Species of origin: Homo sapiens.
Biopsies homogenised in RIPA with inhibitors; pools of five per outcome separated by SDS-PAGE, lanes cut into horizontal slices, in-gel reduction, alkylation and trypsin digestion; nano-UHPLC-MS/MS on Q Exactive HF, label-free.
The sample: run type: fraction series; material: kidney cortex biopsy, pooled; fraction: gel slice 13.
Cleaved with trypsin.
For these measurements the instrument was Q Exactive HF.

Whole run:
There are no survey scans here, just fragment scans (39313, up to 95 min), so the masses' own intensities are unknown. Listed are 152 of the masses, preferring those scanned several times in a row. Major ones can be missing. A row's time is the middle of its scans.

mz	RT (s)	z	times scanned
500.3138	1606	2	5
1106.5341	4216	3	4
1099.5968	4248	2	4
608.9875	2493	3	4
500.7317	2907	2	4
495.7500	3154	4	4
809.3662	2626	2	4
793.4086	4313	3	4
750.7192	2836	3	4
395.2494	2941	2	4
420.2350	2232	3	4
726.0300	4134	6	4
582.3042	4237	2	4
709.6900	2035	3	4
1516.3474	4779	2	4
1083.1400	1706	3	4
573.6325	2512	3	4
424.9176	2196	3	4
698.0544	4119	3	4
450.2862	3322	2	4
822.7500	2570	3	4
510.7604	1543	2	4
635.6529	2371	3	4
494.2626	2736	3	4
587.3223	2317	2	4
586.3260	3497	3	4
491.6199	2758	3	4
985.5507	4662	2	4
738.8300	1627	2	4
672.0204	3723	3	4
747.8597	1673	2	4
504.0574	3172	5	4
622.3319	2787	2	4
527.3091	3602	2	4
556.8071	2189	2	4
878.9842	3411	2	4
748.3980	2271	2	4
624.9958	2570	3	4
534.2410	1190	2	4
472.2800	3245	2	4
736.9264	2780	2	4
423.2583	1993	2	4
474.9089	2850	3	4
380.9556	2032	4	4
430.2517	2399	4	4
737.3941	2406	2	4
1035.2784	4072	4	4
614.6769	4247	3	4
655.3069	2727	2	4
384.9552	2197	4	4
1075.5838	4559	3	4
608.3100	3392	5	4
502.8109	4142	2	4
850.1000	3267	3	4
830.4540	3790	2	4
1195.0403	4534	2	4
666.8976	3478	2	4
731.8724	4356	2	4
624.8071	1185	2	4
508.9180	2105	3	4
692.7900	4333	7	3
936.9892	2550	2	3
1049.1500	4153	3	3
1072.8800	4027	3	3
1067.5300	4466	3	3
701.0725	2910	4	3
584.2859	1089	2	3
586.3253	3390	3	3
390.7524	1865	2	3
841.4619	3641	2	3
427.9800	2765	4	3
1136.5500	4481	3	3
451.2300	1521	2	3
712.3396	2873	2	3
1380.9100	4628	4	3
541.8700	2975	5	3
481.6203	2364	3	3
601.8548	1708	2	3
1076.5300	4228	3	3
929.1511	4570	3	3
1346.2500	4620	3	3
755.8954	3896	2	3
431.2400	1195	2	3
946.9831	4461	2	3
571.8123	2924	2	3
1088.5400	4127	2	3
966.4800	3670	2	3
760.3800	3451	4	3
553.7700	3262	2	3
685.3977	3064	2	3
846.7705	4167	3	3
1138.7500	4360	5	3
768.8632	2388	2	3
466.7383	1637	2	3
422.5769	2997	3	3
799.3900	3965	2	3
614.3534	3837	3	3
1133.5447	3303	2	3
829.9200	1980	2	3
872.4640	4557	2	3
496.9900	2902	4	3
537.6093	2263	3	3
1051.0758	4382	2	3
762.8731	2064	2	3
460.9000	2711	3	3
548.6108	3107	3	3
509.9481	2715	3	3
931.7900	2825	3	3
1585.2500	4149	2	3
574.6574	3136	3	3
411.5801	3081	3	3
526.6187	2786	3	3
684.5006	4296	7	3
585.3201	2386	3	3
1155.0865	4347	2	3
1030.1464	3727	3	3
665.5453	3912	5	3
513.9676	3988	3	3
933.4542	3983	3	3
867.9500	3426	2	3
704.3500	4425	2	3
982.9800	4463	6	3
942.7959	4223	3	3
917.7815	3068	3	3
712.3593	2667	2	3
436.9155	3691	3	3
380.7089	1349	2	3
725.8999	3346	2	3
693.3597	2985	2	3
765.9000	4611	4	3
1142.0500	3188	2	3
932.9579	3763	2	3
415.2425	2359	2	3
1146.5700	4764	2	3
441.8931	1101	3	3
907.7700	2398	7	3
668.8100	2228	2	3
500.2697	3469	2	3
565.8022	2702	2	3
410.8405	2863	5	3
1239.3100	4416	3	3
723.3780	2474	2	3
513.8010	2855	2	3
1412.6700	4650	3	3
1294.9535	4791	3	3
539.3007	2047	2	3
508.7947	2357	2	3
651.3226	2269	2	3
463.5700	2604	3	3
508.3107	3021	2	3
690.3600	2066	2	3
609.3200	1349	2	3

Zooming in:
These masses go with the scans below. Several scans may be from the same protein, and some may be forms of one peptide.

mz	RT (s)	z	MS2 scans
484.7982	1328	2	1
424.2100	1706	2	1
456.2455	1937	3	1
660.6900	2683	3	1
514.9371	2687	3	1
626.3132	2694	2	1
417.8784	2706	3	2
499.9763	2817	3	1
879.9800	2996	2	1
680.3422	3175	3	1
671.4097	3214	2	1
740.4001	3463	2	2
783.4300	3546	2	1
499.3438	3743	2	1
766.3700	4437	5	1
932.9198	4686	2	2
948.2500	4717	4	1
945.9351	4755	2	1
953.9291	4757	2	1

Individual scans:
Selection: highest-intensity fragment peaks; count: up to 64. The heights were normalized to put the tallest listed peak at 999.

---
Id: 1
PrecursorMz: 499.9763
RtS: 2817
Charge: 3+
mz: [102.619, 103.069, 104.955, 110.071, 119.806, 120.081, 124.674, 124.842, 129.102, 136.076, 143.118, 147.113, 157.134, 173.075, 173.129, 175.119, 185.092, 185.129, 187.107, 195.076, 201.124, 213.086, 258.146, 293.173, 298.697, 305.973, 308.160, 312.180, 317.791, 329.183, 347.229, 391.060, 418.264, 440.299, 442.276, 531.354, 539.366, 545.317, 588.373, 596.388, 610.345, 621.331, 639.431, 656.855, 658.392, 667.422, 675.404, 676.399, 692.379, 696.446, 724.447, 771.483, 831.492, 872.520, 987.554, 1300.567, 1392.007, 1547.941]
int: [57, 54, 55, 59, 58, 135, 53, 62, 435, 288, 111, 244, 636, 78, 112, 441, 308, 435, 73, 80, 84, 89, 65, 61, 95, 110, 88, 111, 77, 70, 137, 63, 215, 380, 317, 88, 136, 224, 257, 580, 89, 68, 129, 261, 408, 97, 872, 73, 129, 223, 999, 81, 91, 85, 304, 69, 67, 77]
Annotation:
y1 147.11
y3 347.23
y4 418.26
y5 531.35
y6 588.37
y7 675.40
y9 831.49
b4 440.30
b5 539.37
b6 596.39
b6++ 298.70
b7 667.42
b8 724.45
y1-H2O 129.10
y4-NH3++ 201.12
a7 639.43
internal-SGL 258.15
internal-SGLA 329.18
Top candidate: RVAIVGAGVSGLASIK (confidence 0.99)

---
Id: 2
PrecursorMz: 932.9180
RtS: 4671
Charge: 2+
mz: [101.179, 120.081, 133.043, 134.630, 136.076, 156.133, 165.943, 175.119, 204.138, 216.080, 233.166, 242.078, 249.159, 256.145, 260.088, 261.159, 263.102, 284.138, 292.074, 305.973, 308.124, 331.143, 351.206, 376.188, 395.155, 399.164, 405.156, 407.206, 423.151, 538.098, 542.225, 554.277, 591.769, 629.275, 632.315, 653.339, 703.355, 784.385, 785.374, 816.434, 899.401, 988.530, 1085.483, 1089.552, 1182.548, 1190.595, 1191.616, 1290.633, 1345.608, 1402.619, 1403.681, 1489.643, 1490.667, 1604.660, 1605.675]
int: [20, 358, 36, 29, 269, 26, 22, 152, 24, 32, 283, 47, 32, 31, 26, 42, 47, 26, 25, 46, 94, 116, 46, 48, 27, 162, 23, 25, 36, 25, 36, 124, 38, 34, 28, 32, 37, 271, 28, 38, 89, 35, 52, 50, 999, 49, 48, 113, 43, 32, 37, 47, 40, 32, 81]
Annotation:
y1 175.12
y3 407.21
y4 554.28
y5 653.34
y6 784.39
y7 899.40
y8 1085.48
y9 1182.55
y9++ 591.77
y10 1345.61
y11 1402.62
y12 1489.64
y13 1604.66
b2 261.16
b3 376.19
a2 233.17
internal-DSG-H2O 242.08
internal-PW-CO 256.15
internal-DSG 260.09
internal-FD 263.10
internal-PW 284.14
internal-SGY 308.12
internal-PWD 399.16
internal-DSGY 423.15
internal-PWDMV 629.28
imm. F 120.08
imm. Y 136.08
Top candidate: IFDSGYPWDMVFMTR (confidence 0.90)
Probably mixed in: AVC(+57.02)MLSNTTAIAEAWAR [z=2] - b3 331.14, y5 632.32, y7 816.43, y12 1290.63

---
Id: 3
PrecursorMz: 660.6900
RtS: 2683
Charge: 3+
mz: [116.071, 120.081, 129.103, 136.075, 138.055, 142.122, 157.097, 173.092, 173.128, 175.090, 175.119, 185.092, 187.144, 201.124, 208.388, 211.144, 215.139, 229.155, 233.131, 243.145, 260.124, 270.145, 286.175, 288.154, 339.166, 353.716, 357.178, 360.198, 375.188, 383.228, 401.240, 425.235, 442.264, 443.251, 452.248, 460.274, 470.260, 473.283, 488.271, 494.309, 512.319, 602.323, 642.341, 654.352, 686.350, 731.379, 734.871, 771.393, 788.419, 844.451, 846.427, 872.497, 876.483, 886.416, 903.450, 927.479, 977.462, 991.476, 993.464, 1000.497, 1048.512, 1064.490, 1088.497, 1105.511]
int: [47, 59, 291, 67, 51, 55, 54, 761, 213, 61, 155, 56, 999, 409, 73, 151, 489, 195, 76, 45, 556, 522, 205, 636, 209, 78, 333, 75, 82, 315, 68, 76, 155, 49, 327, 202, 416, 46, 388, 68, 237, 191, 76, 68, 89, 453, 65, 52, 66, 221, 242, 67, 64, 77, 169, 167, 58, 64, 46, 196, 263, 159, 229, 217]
Annotation:
y1 175.12
y3 360.20
y4 473.28
y5 602.32
y7 844.45
y12++ 686.35
y13++ 734.87
b2 157.10
b5 512.32
b7++ 353.72
y6-H2O++ 357.18
y12-CH4SO++ 654.35
b5-H2O 494.31
b9-H2O 872.50
a2 129.10
a3 243.15
Top candidate: GVNKLPPPSVM(+15.99)IEEINAR (confidence 0.99)

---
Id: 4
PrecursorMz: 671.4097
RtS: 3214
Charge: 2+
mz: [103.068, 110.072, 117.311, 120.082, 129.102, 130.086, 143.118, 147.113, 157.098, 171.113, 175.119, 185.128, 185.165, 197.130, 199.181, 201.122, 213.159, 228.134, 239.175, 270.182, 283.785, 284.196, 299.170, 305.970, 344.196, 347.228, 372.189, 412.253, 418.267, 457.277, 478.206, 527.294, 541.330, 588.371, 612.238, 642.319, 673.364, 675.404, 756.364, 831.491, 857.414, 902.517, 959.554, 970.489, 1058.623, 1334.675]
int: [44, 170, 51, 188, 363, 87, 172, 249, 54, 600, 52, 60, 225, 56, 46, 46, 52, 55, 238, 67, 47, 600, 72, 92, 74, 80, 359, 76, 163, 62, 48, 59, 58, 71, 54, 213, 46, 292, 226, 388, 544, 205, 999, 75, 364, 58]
Against scan 1, the neutral mass is about 156.10 Da lighter. Shared peaks include scan 1's y1, y3, y4, y6, y7 and y9. Shifted by that mass: that scan's b4 to 284.20 (b3 here).
Annotation:
y1 147.11
y3 347.23
y4 418.27
y6 588.37
y7 675.40
y9 831.49
y10 902.52
y11 959.55
y12 1058.62
b2 171.11
b3 284.20
y1-H2O 129.10
y1-NH3 130.09
a2 143.12
internal-VG 157.10
internal-AI 185.13
internal-IV-CO 185.17
internal-SI 201.12
internal-IV 213.16
internal-VGA 228.13
internal-IVG 270.18
Top candidate: VAIVGAGVSGLASIK (confidence 0.99)

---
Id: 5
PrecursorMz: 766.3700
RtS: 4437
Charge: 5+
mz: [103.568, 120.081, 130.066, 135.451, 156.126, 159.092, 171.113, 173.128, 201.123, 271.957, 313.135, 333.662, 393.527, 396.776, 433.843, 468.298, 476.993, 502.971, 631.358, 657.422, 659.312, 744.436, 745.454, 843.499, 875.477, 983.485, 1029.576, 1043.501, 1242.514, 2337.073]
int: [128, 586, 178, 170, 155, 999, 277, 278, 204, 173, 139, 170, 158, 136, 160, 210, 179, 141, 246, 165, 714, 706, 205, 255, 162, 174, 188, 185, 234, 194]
Annotation:
y4 468.30
y5 631.36
y6 744.44
y7 843.50
y8 1029.58
b2 201.12
a2 173.13
internal-GL 171.11
imm. F 120.08
imm. W 159.09
Top candidate: LSDEDIRAEADTFMFEGHDTTASGLSWVLYHLAK isolated at M+2 (confidence 0.60)

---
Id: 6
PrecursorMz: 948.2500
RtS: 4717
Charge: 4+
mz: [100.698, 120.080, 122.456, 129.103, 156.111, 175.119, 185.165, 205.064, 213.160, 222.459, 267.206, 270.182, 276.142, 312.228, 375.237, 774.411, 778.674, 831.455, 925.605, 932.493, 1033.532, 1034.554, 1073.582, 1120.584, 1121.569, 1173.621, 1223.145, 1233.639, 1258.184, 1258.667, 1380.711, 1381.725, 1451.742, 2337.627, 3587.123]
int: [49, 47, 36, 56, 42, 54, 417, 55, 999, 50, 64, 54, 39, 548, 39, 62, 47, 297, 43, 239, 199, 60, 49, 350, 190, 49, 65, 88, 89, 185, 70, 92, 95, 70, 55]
Annotation:
y1 175.12
y3 375.24
y7 774.41
y8 831.46
y9 932.49
y10 1033.53
y11 1120.58
y12 1233.64
y13 1380.71
y24++ 1258.18
b2 213.16
b3 312.23
a2 185.17
internal-GM(+15.99) 205.06
internal-VIG 270.18
imm. F 120.08
y13 M+1 1381.73
Top candidate: VLVIGM(+15.99)GNSGTDIAVEASHLAEKVFLSTTGGGWVISR isolated at M+2 (confidence 0.75) / VLVIGM(+15.99)GN(+0.98)SGTDIAVEASHLAEKVFLSTTGGGWVISR isolated at M+1 (confidence 0.10)
The 1 Da shift has two readings: isotope or deamidation.

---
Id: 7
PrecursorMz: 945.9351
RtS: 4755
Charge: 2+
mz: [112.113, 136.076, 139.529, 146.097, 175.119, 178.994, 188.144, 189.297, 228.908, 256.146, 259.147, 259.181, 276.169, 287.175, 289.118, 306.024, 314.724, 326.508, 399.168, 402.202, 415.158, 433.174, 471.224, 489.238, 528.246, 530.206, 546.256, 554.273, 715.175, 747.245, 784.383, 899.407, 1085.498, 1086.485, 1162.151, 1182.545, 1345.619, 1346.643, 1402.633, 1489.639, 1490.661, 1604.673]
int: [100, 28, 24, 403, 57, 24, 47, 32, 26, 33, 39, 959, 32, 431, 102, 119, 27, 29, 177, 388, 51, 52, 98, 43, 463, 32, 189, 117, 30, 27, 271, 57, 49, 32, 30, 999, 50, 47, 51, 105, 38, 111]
Relative to scan 2, the neutral mass is about 26.03 Da heavier. Shared peaks include that scan's y6, y7, y8, y9, y10, y11, y12 and y13.
Annotation:
y1 175.12
y2 276.17
y4 554.27
y6 784.38
y7 899.41
y8 1085.50
y9 1182.55
y10 1345.62
y11 1402.63
y12 1489.64
y13 1604.67
b2 287.18
b3 402.20
b4 489.24
b5 546.26
b4-H2O 471.22
b5-H2O 528.25
a1 112.11
a2 259.18
internal-PWD 399.17
internal-PWDM 530.21
imm. Y 136.08
Top candidate: (+26.02)-IFDSGYPWDMVFMTR (confidence 0.90)

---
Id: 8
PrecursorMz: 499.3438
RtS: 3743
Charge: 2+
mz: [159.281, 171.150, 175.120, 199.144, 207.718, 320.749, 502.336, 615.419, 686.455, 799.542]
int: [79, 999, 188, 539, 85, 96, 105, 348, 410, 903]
Annotation:
y1 175.12
y4 502.34
y5 615.42
y6 686.46
y7 799.54
b2 199.14
a2 171.15
Top candidate: VVLALTLLR (confidence 0.99)

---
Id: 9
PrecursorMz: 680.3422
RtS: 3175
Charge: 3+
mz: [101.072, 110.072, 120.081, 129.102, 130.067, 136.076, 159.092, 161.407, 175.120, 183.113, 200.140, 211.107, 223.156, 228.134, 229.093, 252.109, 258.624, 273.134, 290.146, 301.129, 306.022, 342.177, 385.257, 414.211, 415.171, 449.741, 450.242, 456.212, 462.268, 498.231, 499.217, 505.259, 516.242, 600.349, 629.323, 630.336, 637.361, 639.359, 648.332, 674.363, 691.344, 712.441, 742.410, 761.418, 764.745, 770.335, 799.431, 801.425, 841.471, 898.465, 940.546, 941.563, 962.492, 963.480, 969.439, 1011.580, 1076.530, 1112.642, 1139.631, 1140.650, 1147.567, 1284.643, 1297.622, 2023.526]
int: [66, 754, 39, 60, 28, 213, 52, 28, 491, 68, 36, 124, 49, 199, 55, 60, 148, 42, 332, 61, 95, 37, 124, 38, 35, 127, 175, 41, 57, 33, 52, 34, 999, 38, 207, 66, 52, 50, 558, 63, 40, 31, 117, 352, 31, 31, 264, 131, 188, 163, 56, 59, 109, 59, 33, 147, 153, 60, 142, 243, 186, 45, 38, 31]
Annotation:
y1 175.12
y2 290.15
y4 516.24
y4++ 258.62
y5 629.32
y6 742.41
y7 799.43
y8 962.49
y9 1076.53
y10 1147.57
y11 1284.64
b2 228.13
b3 342.18
b8 963.48
b11 1297.62
y4-H2O 498.23
y4-NH3 499.22
b2-NH3 211.11
a2 200.14
internal-NN 229.09
internal-NH 252.11
internal-NW-CO 273.13
internal-NW 301.13
internal-NWL 414.21
internal-NNW 415.17
imm. H 110.07
imm. Y 136.08
imm. W 159.09
Top candidate: INNWLNHANYGLIPEDR (confidence 0.99)
Probably mixed in: ETRLVLEVAQHLGESTVR [z=3] - y4 462.27, y6 648.33, y7 761.42, b8 940.55, b9 1011.58

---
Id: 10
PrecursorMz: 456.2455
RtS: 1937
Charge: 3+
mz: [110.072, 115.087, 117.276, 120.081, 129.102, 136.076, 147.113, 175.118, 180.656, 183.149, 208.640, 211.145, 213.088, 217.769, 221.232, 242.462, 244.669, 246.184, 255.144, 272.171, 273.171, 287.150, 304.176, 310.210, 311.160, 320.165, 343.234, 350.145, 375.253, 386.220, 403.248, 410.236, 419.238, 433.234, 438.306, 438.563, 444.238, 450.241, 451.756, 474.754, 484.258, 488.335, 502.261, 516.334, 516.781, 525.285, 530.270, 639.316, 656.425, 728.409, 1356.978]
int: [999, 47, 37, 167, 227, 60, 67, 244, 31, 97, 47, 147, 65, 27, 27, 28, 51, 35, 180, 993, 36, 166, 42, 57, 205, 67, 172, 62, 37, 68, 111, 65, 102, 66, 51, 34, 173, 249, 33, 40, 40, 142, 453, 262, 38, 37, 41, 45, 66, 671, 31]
Annotation:
y1 175.12
y2 272.17
y4 502.26
y5 639.32
y5++ 320.17
b2 304.18
b3 403.25
b4 516.33
b6 728.41
b7++ 433.23
y2-NH3 255.14
y4-H2O 484.26
y5-H2O++ 311.16
b2-NH3 287.15
b3-NH3 386.22
b8-H2O++ 474.75
a3 375.25
a4 488.34
precursor-H2O+++ 450.24
internal-LP-CO 183.15
internal-LP 211.15
internal-PD 213.09
internal-VLP 310.21
internal-PDH 350.15
imm. H 110.07
imm. F 120.08
Top candidate: FRVLPDHTEPR (confidence 0.99)

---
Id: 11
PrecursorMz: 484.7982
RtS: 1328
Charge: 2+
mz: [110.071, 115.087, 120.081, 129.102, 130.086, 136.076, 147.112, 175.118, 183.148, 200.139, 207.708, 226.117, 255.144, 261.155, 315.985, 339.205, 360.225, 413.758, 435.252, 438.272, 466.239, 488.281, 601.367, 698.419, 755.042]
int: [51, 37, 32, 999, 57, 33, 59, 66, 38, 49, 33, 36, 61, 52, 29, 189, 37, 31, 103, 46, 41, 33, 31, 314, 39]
Annotation:
y1 147.11
y2 261.16
y3 360.23
y4 488.28
y5 601.37
y6 698.42
y7++ 413.76
y1-H2O 129.10
y1-NH3 130.09
a2 115.09
internal-PLQ 339.21
internal-PLQV 438.27
Top candidate: AAKPLQVNK (confidence 0.99)

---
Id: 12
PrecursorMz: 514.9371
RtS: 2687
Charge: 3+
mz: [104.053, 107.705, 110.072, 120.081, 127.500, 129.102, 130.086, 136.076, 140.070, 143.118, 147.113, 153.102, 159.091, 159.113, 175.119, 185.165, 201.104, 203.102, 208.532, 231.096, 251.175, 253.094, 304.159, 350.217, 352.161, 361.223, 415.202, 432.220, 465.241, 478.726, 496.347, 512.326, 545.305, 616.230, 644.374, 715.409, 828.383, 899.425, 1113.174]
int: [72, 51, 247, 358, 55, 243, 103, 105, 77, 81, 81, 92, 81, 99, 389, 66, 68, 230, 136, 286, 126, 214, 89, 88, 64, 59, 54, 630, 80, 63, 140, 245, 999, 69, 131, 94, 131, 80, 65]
Annotation:
y1 175.12
y2 304.16
y3 432.22
y4 545.31
y5 644.37
y6 715.41
b3 350.22
b4 465.24
b7 828.38
b8 899.43
a2 185.17
internal-HD 253.09
internal-VHD 352.16
imm. H 110.07
imm. F 120.08
Top candidate: LVHDFTDAVIQER (confidence 0.99)

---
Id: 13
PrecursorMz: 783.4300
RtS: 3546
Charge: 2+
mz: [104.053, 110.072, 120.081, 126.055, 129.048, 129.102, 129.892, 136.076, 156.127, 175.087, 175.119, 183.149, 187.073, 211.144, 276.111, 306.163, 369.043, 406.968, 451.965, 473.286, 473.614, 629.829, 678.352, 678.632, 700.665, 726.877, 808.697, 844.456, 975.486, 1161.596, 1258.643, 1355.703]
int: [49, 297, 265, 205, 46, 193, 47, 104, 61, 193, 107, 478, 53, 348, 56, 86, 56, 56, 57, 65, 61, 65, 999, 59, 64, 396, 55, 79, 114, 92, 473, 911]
Against scan 3, this peptide measures about 414.20 Da lighter. Shared peaks include that scan's y1, y4 and y7.
Annotation:
y1 175.12
y4 473.29
y7 844.46
y8 975.49
y10 1161.60
y11 1258.64
y11++ 629.83
y12 1355.70
y12++ 678.35
y13++ 726.88
b2 211.14
a2 183.15
imm. M 104.05
Top candidate: LPPPSVMIEEINAR (confidence 0.90)

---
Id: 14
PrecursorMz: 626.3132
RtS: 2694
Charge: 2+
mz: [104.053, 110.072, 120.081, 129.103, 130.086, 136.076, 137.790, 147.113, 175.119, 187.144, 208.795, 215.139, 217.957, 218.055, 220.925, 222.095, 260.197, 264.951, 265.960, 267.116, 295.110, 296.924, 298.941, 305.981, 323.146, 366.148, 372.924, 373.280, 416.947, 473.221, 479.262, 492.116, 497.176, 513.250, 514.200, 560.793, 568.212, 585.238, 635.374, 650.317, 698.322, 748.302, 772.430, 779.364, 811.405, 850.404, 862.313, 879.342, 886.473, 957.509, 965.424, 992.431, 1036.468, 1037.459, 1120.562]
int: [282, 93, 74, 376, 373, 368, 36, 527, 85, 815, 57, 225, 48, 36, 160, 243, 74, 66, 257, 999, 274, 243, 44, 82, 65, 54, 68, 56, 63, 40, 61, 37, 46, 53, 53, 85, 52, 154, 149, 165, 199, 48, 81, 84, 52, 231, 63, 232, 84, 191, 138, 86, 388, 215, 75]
Annotation:
y1 147.11
y2 260.20
y3 373.28
y5 635.37
y6 772.43
y7 886.47
y8 957.51
y8++ 479.26
y9 1120.56
y9++ 560.79
b2 295.11
b3 366.15
b7 879.34
b8 992.43
y1-H2O 129.10
y1-NH3 130.09
b7-NH3 862.31
a2 267.12
internal-ANH 323.15
internal-NHFD 514.20
imm. M 104.05
imm. H 110.07
imm. F 120.08
imm. Y 136.08
Top candidate: MYANHFDLLK (confidence 0.99)

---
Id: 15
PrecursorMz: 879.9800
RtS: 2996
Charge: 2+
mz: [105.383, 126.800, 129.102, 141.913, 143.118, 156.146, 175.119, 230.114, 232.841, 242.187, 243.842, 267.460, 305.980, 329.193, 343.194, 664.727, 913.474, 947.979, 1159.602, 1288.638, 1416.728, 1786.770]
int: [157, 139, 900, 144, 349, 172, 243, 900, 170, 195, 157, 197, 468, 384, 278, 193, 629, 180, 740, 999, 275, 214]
Annotation:
y1 175.12
y3 329.19
y8 913.47
y10 1159.60
y11 1288.64
y12 1416.73
b2 230.11
b3 343.19
internal-LK 242.19
Top candidate: TQLKEFVLNDELPGR (confidence 0.90)

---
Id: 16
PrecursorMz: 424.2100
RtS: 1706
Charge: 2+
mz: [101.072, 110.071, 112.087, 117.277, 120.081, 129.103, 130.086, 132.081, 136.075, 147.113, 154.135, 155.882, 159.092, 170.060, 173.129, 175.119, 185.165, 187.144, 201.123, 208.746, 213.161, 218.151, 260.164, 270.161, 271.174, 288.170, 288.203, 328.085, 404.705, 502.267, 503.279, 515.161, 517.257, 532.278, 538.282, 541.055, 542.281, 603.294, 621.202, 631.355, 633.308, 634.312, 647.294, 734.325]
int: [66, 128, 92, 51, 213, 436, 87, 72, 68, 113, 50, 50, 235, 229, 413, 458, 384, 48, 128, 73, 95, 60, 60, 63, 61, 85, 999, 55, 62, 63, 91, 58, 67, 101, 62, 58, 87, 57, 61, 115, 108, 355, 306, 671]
Annotation:
y1 175.12
y2 288.20
y4 532.28
y5 647.29
y6 734.33
b2 201.12
y2-NH3 271.17
a2 173.13
imm. R-NH3 112.09
Top candidate: LSDEDIR (confidence 0.98)

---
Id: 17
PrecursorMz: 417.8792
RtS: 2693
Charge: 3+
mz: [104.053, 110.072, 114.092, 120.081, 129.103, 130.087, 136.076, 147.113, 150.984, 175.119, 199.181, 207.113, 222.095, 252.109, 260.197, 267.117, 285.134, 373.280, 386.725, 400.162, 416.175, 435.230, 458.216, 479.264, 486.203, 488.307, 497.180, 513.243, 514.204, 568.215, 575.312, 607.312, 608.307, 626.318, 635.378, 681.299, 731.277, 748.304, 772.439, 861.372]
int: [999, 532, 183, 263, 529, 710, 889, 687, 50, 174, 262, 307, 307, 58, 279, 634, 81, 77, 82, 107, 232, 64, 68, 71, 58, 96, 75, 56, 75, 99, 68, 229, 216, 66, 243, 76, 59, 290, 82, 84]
Same neutral mass as scan 14, in a different charge state and at about the same time. Recurring here: that scan's y1, y2, y3, y5, y6 and y8++.
Annotation:
y1 147.11
y2 260.20
y3 373.28
y4 488.31
y5 635.38
y6 772.44
y6++ 386.73
y8++ 479.26
y1-H2O 129.10
y1-NH3 130.09
y7-NH3++ 435.23
a2 267.12
precursor++ 626.32
internal-NH 252.11
internal-HF 285.13
internal-HFD 400.16
internal-HFDL 513.24
internal-NHFD 514.20
imm. M 104.05
imm. H 110.07
imm. F 120.08
imm. Y 136.08
Top candidate: MYANHFDLLK (confidence 0.99)

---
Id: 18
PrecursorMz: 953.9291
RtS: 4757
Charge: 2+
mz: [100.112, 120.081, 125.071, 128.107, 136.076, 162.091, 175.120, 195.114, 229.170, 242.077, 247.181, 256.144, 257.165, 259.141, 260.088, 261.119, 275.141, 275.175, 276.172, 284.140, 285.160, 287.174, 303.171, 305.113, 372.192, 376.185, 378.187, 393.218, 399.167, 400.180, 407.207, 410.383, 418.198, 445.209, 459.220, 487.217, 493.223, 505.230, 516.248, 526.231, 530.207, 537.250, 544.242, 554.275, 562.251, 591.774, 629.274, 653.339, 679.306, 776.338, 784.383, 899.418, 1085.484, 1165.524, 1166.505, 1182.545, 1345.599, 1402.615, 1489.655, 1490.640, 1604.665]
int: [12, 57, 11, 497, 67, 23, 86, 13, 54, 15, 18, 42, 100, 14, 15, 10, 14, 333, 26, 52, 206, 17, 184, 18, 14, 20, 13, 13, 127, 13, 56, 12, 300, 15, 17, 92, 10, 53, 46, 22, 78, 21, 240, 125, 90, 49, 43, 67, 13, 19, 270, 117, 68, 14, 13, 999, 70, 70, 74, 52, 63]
Relative to scan 2, this peptide measures about 42.02 Da heavier. Recurring here: scan 2's y7, y8, y9, y9++, y10, y11, y12 and y13.
Annotation:
y1 175.12
y3 407.21
y4 554.28
y5 653.34
y6 784.38
y7 899.42
y8 1085.48
y9 1182.55
y9++ 591.77
y10 1345.60
y11 1402.62
y12 1489.66
y13 1604.67
b2 303.17
b3 418.20
b4 505.23
b5 562.25
y2-NH3 259.14
y4-NH3 537.25
y9-NH3 1165.52
b2-H2O 285.16
b3-H2O 400.18
b4-H2O 487.22
b5-H2O 544.24
a1 128.11
a2 275.18
internal-DSG-H2O 242.08
internal-PW-CO 256.14
internal-DSG 260.09
internal-PW 284.14
internal-MVF 378.19
internal-PWD 399.17
internal-PWDM 530.21
internal-PWDMV 629.27
internal-PWDMVF 776.34
imm. F 120.08
imm. Y 136.08
Top candidate: (+42.01)-IFDSGYPWDMVFMTR (confidence 0.85)

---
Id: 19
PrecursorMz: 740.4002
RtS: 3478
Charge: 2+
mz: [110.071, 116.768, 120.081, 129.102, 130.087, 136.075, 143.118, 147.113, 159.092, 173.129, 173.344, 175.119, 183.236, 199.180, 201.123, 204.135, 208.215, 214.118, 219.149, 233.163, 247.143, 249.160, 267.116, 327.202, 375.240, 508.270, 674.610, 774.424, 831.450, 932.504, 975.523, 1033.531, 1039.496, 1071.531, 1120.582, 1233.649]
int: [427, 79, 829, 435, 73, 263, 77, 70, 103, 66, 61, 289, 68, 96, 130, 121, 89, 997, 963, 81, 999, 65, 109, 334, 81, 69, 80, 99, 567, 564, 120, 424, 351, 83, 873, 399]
Annotation:
y1 175.12
y3 375.24
y7 774.42
y8 831.45
y9 932.50
y10 1033.53
y11 1120.58
y12 1233.65
b2 247.14
y10-H2O++ 508.27
a2 219.15
internal-LS-CO 173.13
internal-LS 201.12
imm. F 120.08
imm. W 159.09
Top candidate: VFLSTTGGGWVISR (confidence 0.99)

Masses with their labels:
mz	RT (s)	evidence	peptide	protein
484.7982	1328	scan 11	AAKPLQVNK	VRK3
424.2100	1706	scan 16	LSDEDIR	CYP4F2 (or a close relative)
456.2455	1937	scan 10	FRVLPDHTEPR	CYP4F2 (or a close relative)
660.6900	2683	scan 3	GVNKLPPPSVM(+15.99)IEEINAR	FMO1
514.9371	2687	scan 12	LVHDFTDAVIQER	CYP4F2 (or a close relative)
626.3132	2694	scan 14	MYANHFDLLK	FMO1
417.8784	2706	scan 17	MYANHFDLLK	FMO1
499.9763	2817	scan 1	RVAIVGAGVSGLASIK	FMO1
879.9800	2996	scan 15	TQLKEFVLNDELPGR	FMO1
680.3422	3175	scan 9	INNWLNHANYGLIPEDR	FMO1
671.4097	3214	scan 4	VAIVGAGVSGLASIK	FMO1
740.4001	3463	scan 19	VFLSTTGGGWVISR	FMO1
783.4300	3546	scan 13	LPPPSVMIEEINAR	FMO1
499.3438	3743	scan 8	VVLALTLLR	CYP4F2 (or a close relative)
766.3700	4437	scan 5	LSDEDIRAEADTFMFEGHDTTASGLSWVLYHLAK isolated at M+2 (uncertain)	CYP4F2 (or a close relative), if the peptide is right
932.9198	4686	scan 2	IFDSGYPWDMVFMTR	FMO1
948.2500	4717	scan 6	VLVIGM(+15.99)GNSGTDIAVEASHLAEKVFLSTTGGGWVISR isolated at M+2 (uncertain)	FMO1
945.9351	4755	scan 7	(+26.02)-IFDSGYPWDMVFMTR	FMO1
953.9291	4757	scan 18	(+42.01)-IFDSGYPWDMVFMTR	FMO1

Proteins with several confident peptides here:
- Scans 1, 2, 3, 4, 6, 7, 9, 13, 14, 15, 17, 18 and 19: 10 peptides of Flavin-containing monooxygenase 1 (FMO1, Q01740). These scans cover residues 4-19, 93-102, 187-238, 260-291 and 395-412 of its 532 residues.
- Scans 8, 10, 12 and 16: 4 peptides of Cytochrome P450 4F2 (CYP4F2, P78329). These scans cover residues 262-274, 313-319 and 480-499 of its 520 residues. Each could also come from a close relative. Scan 5 may belong here too.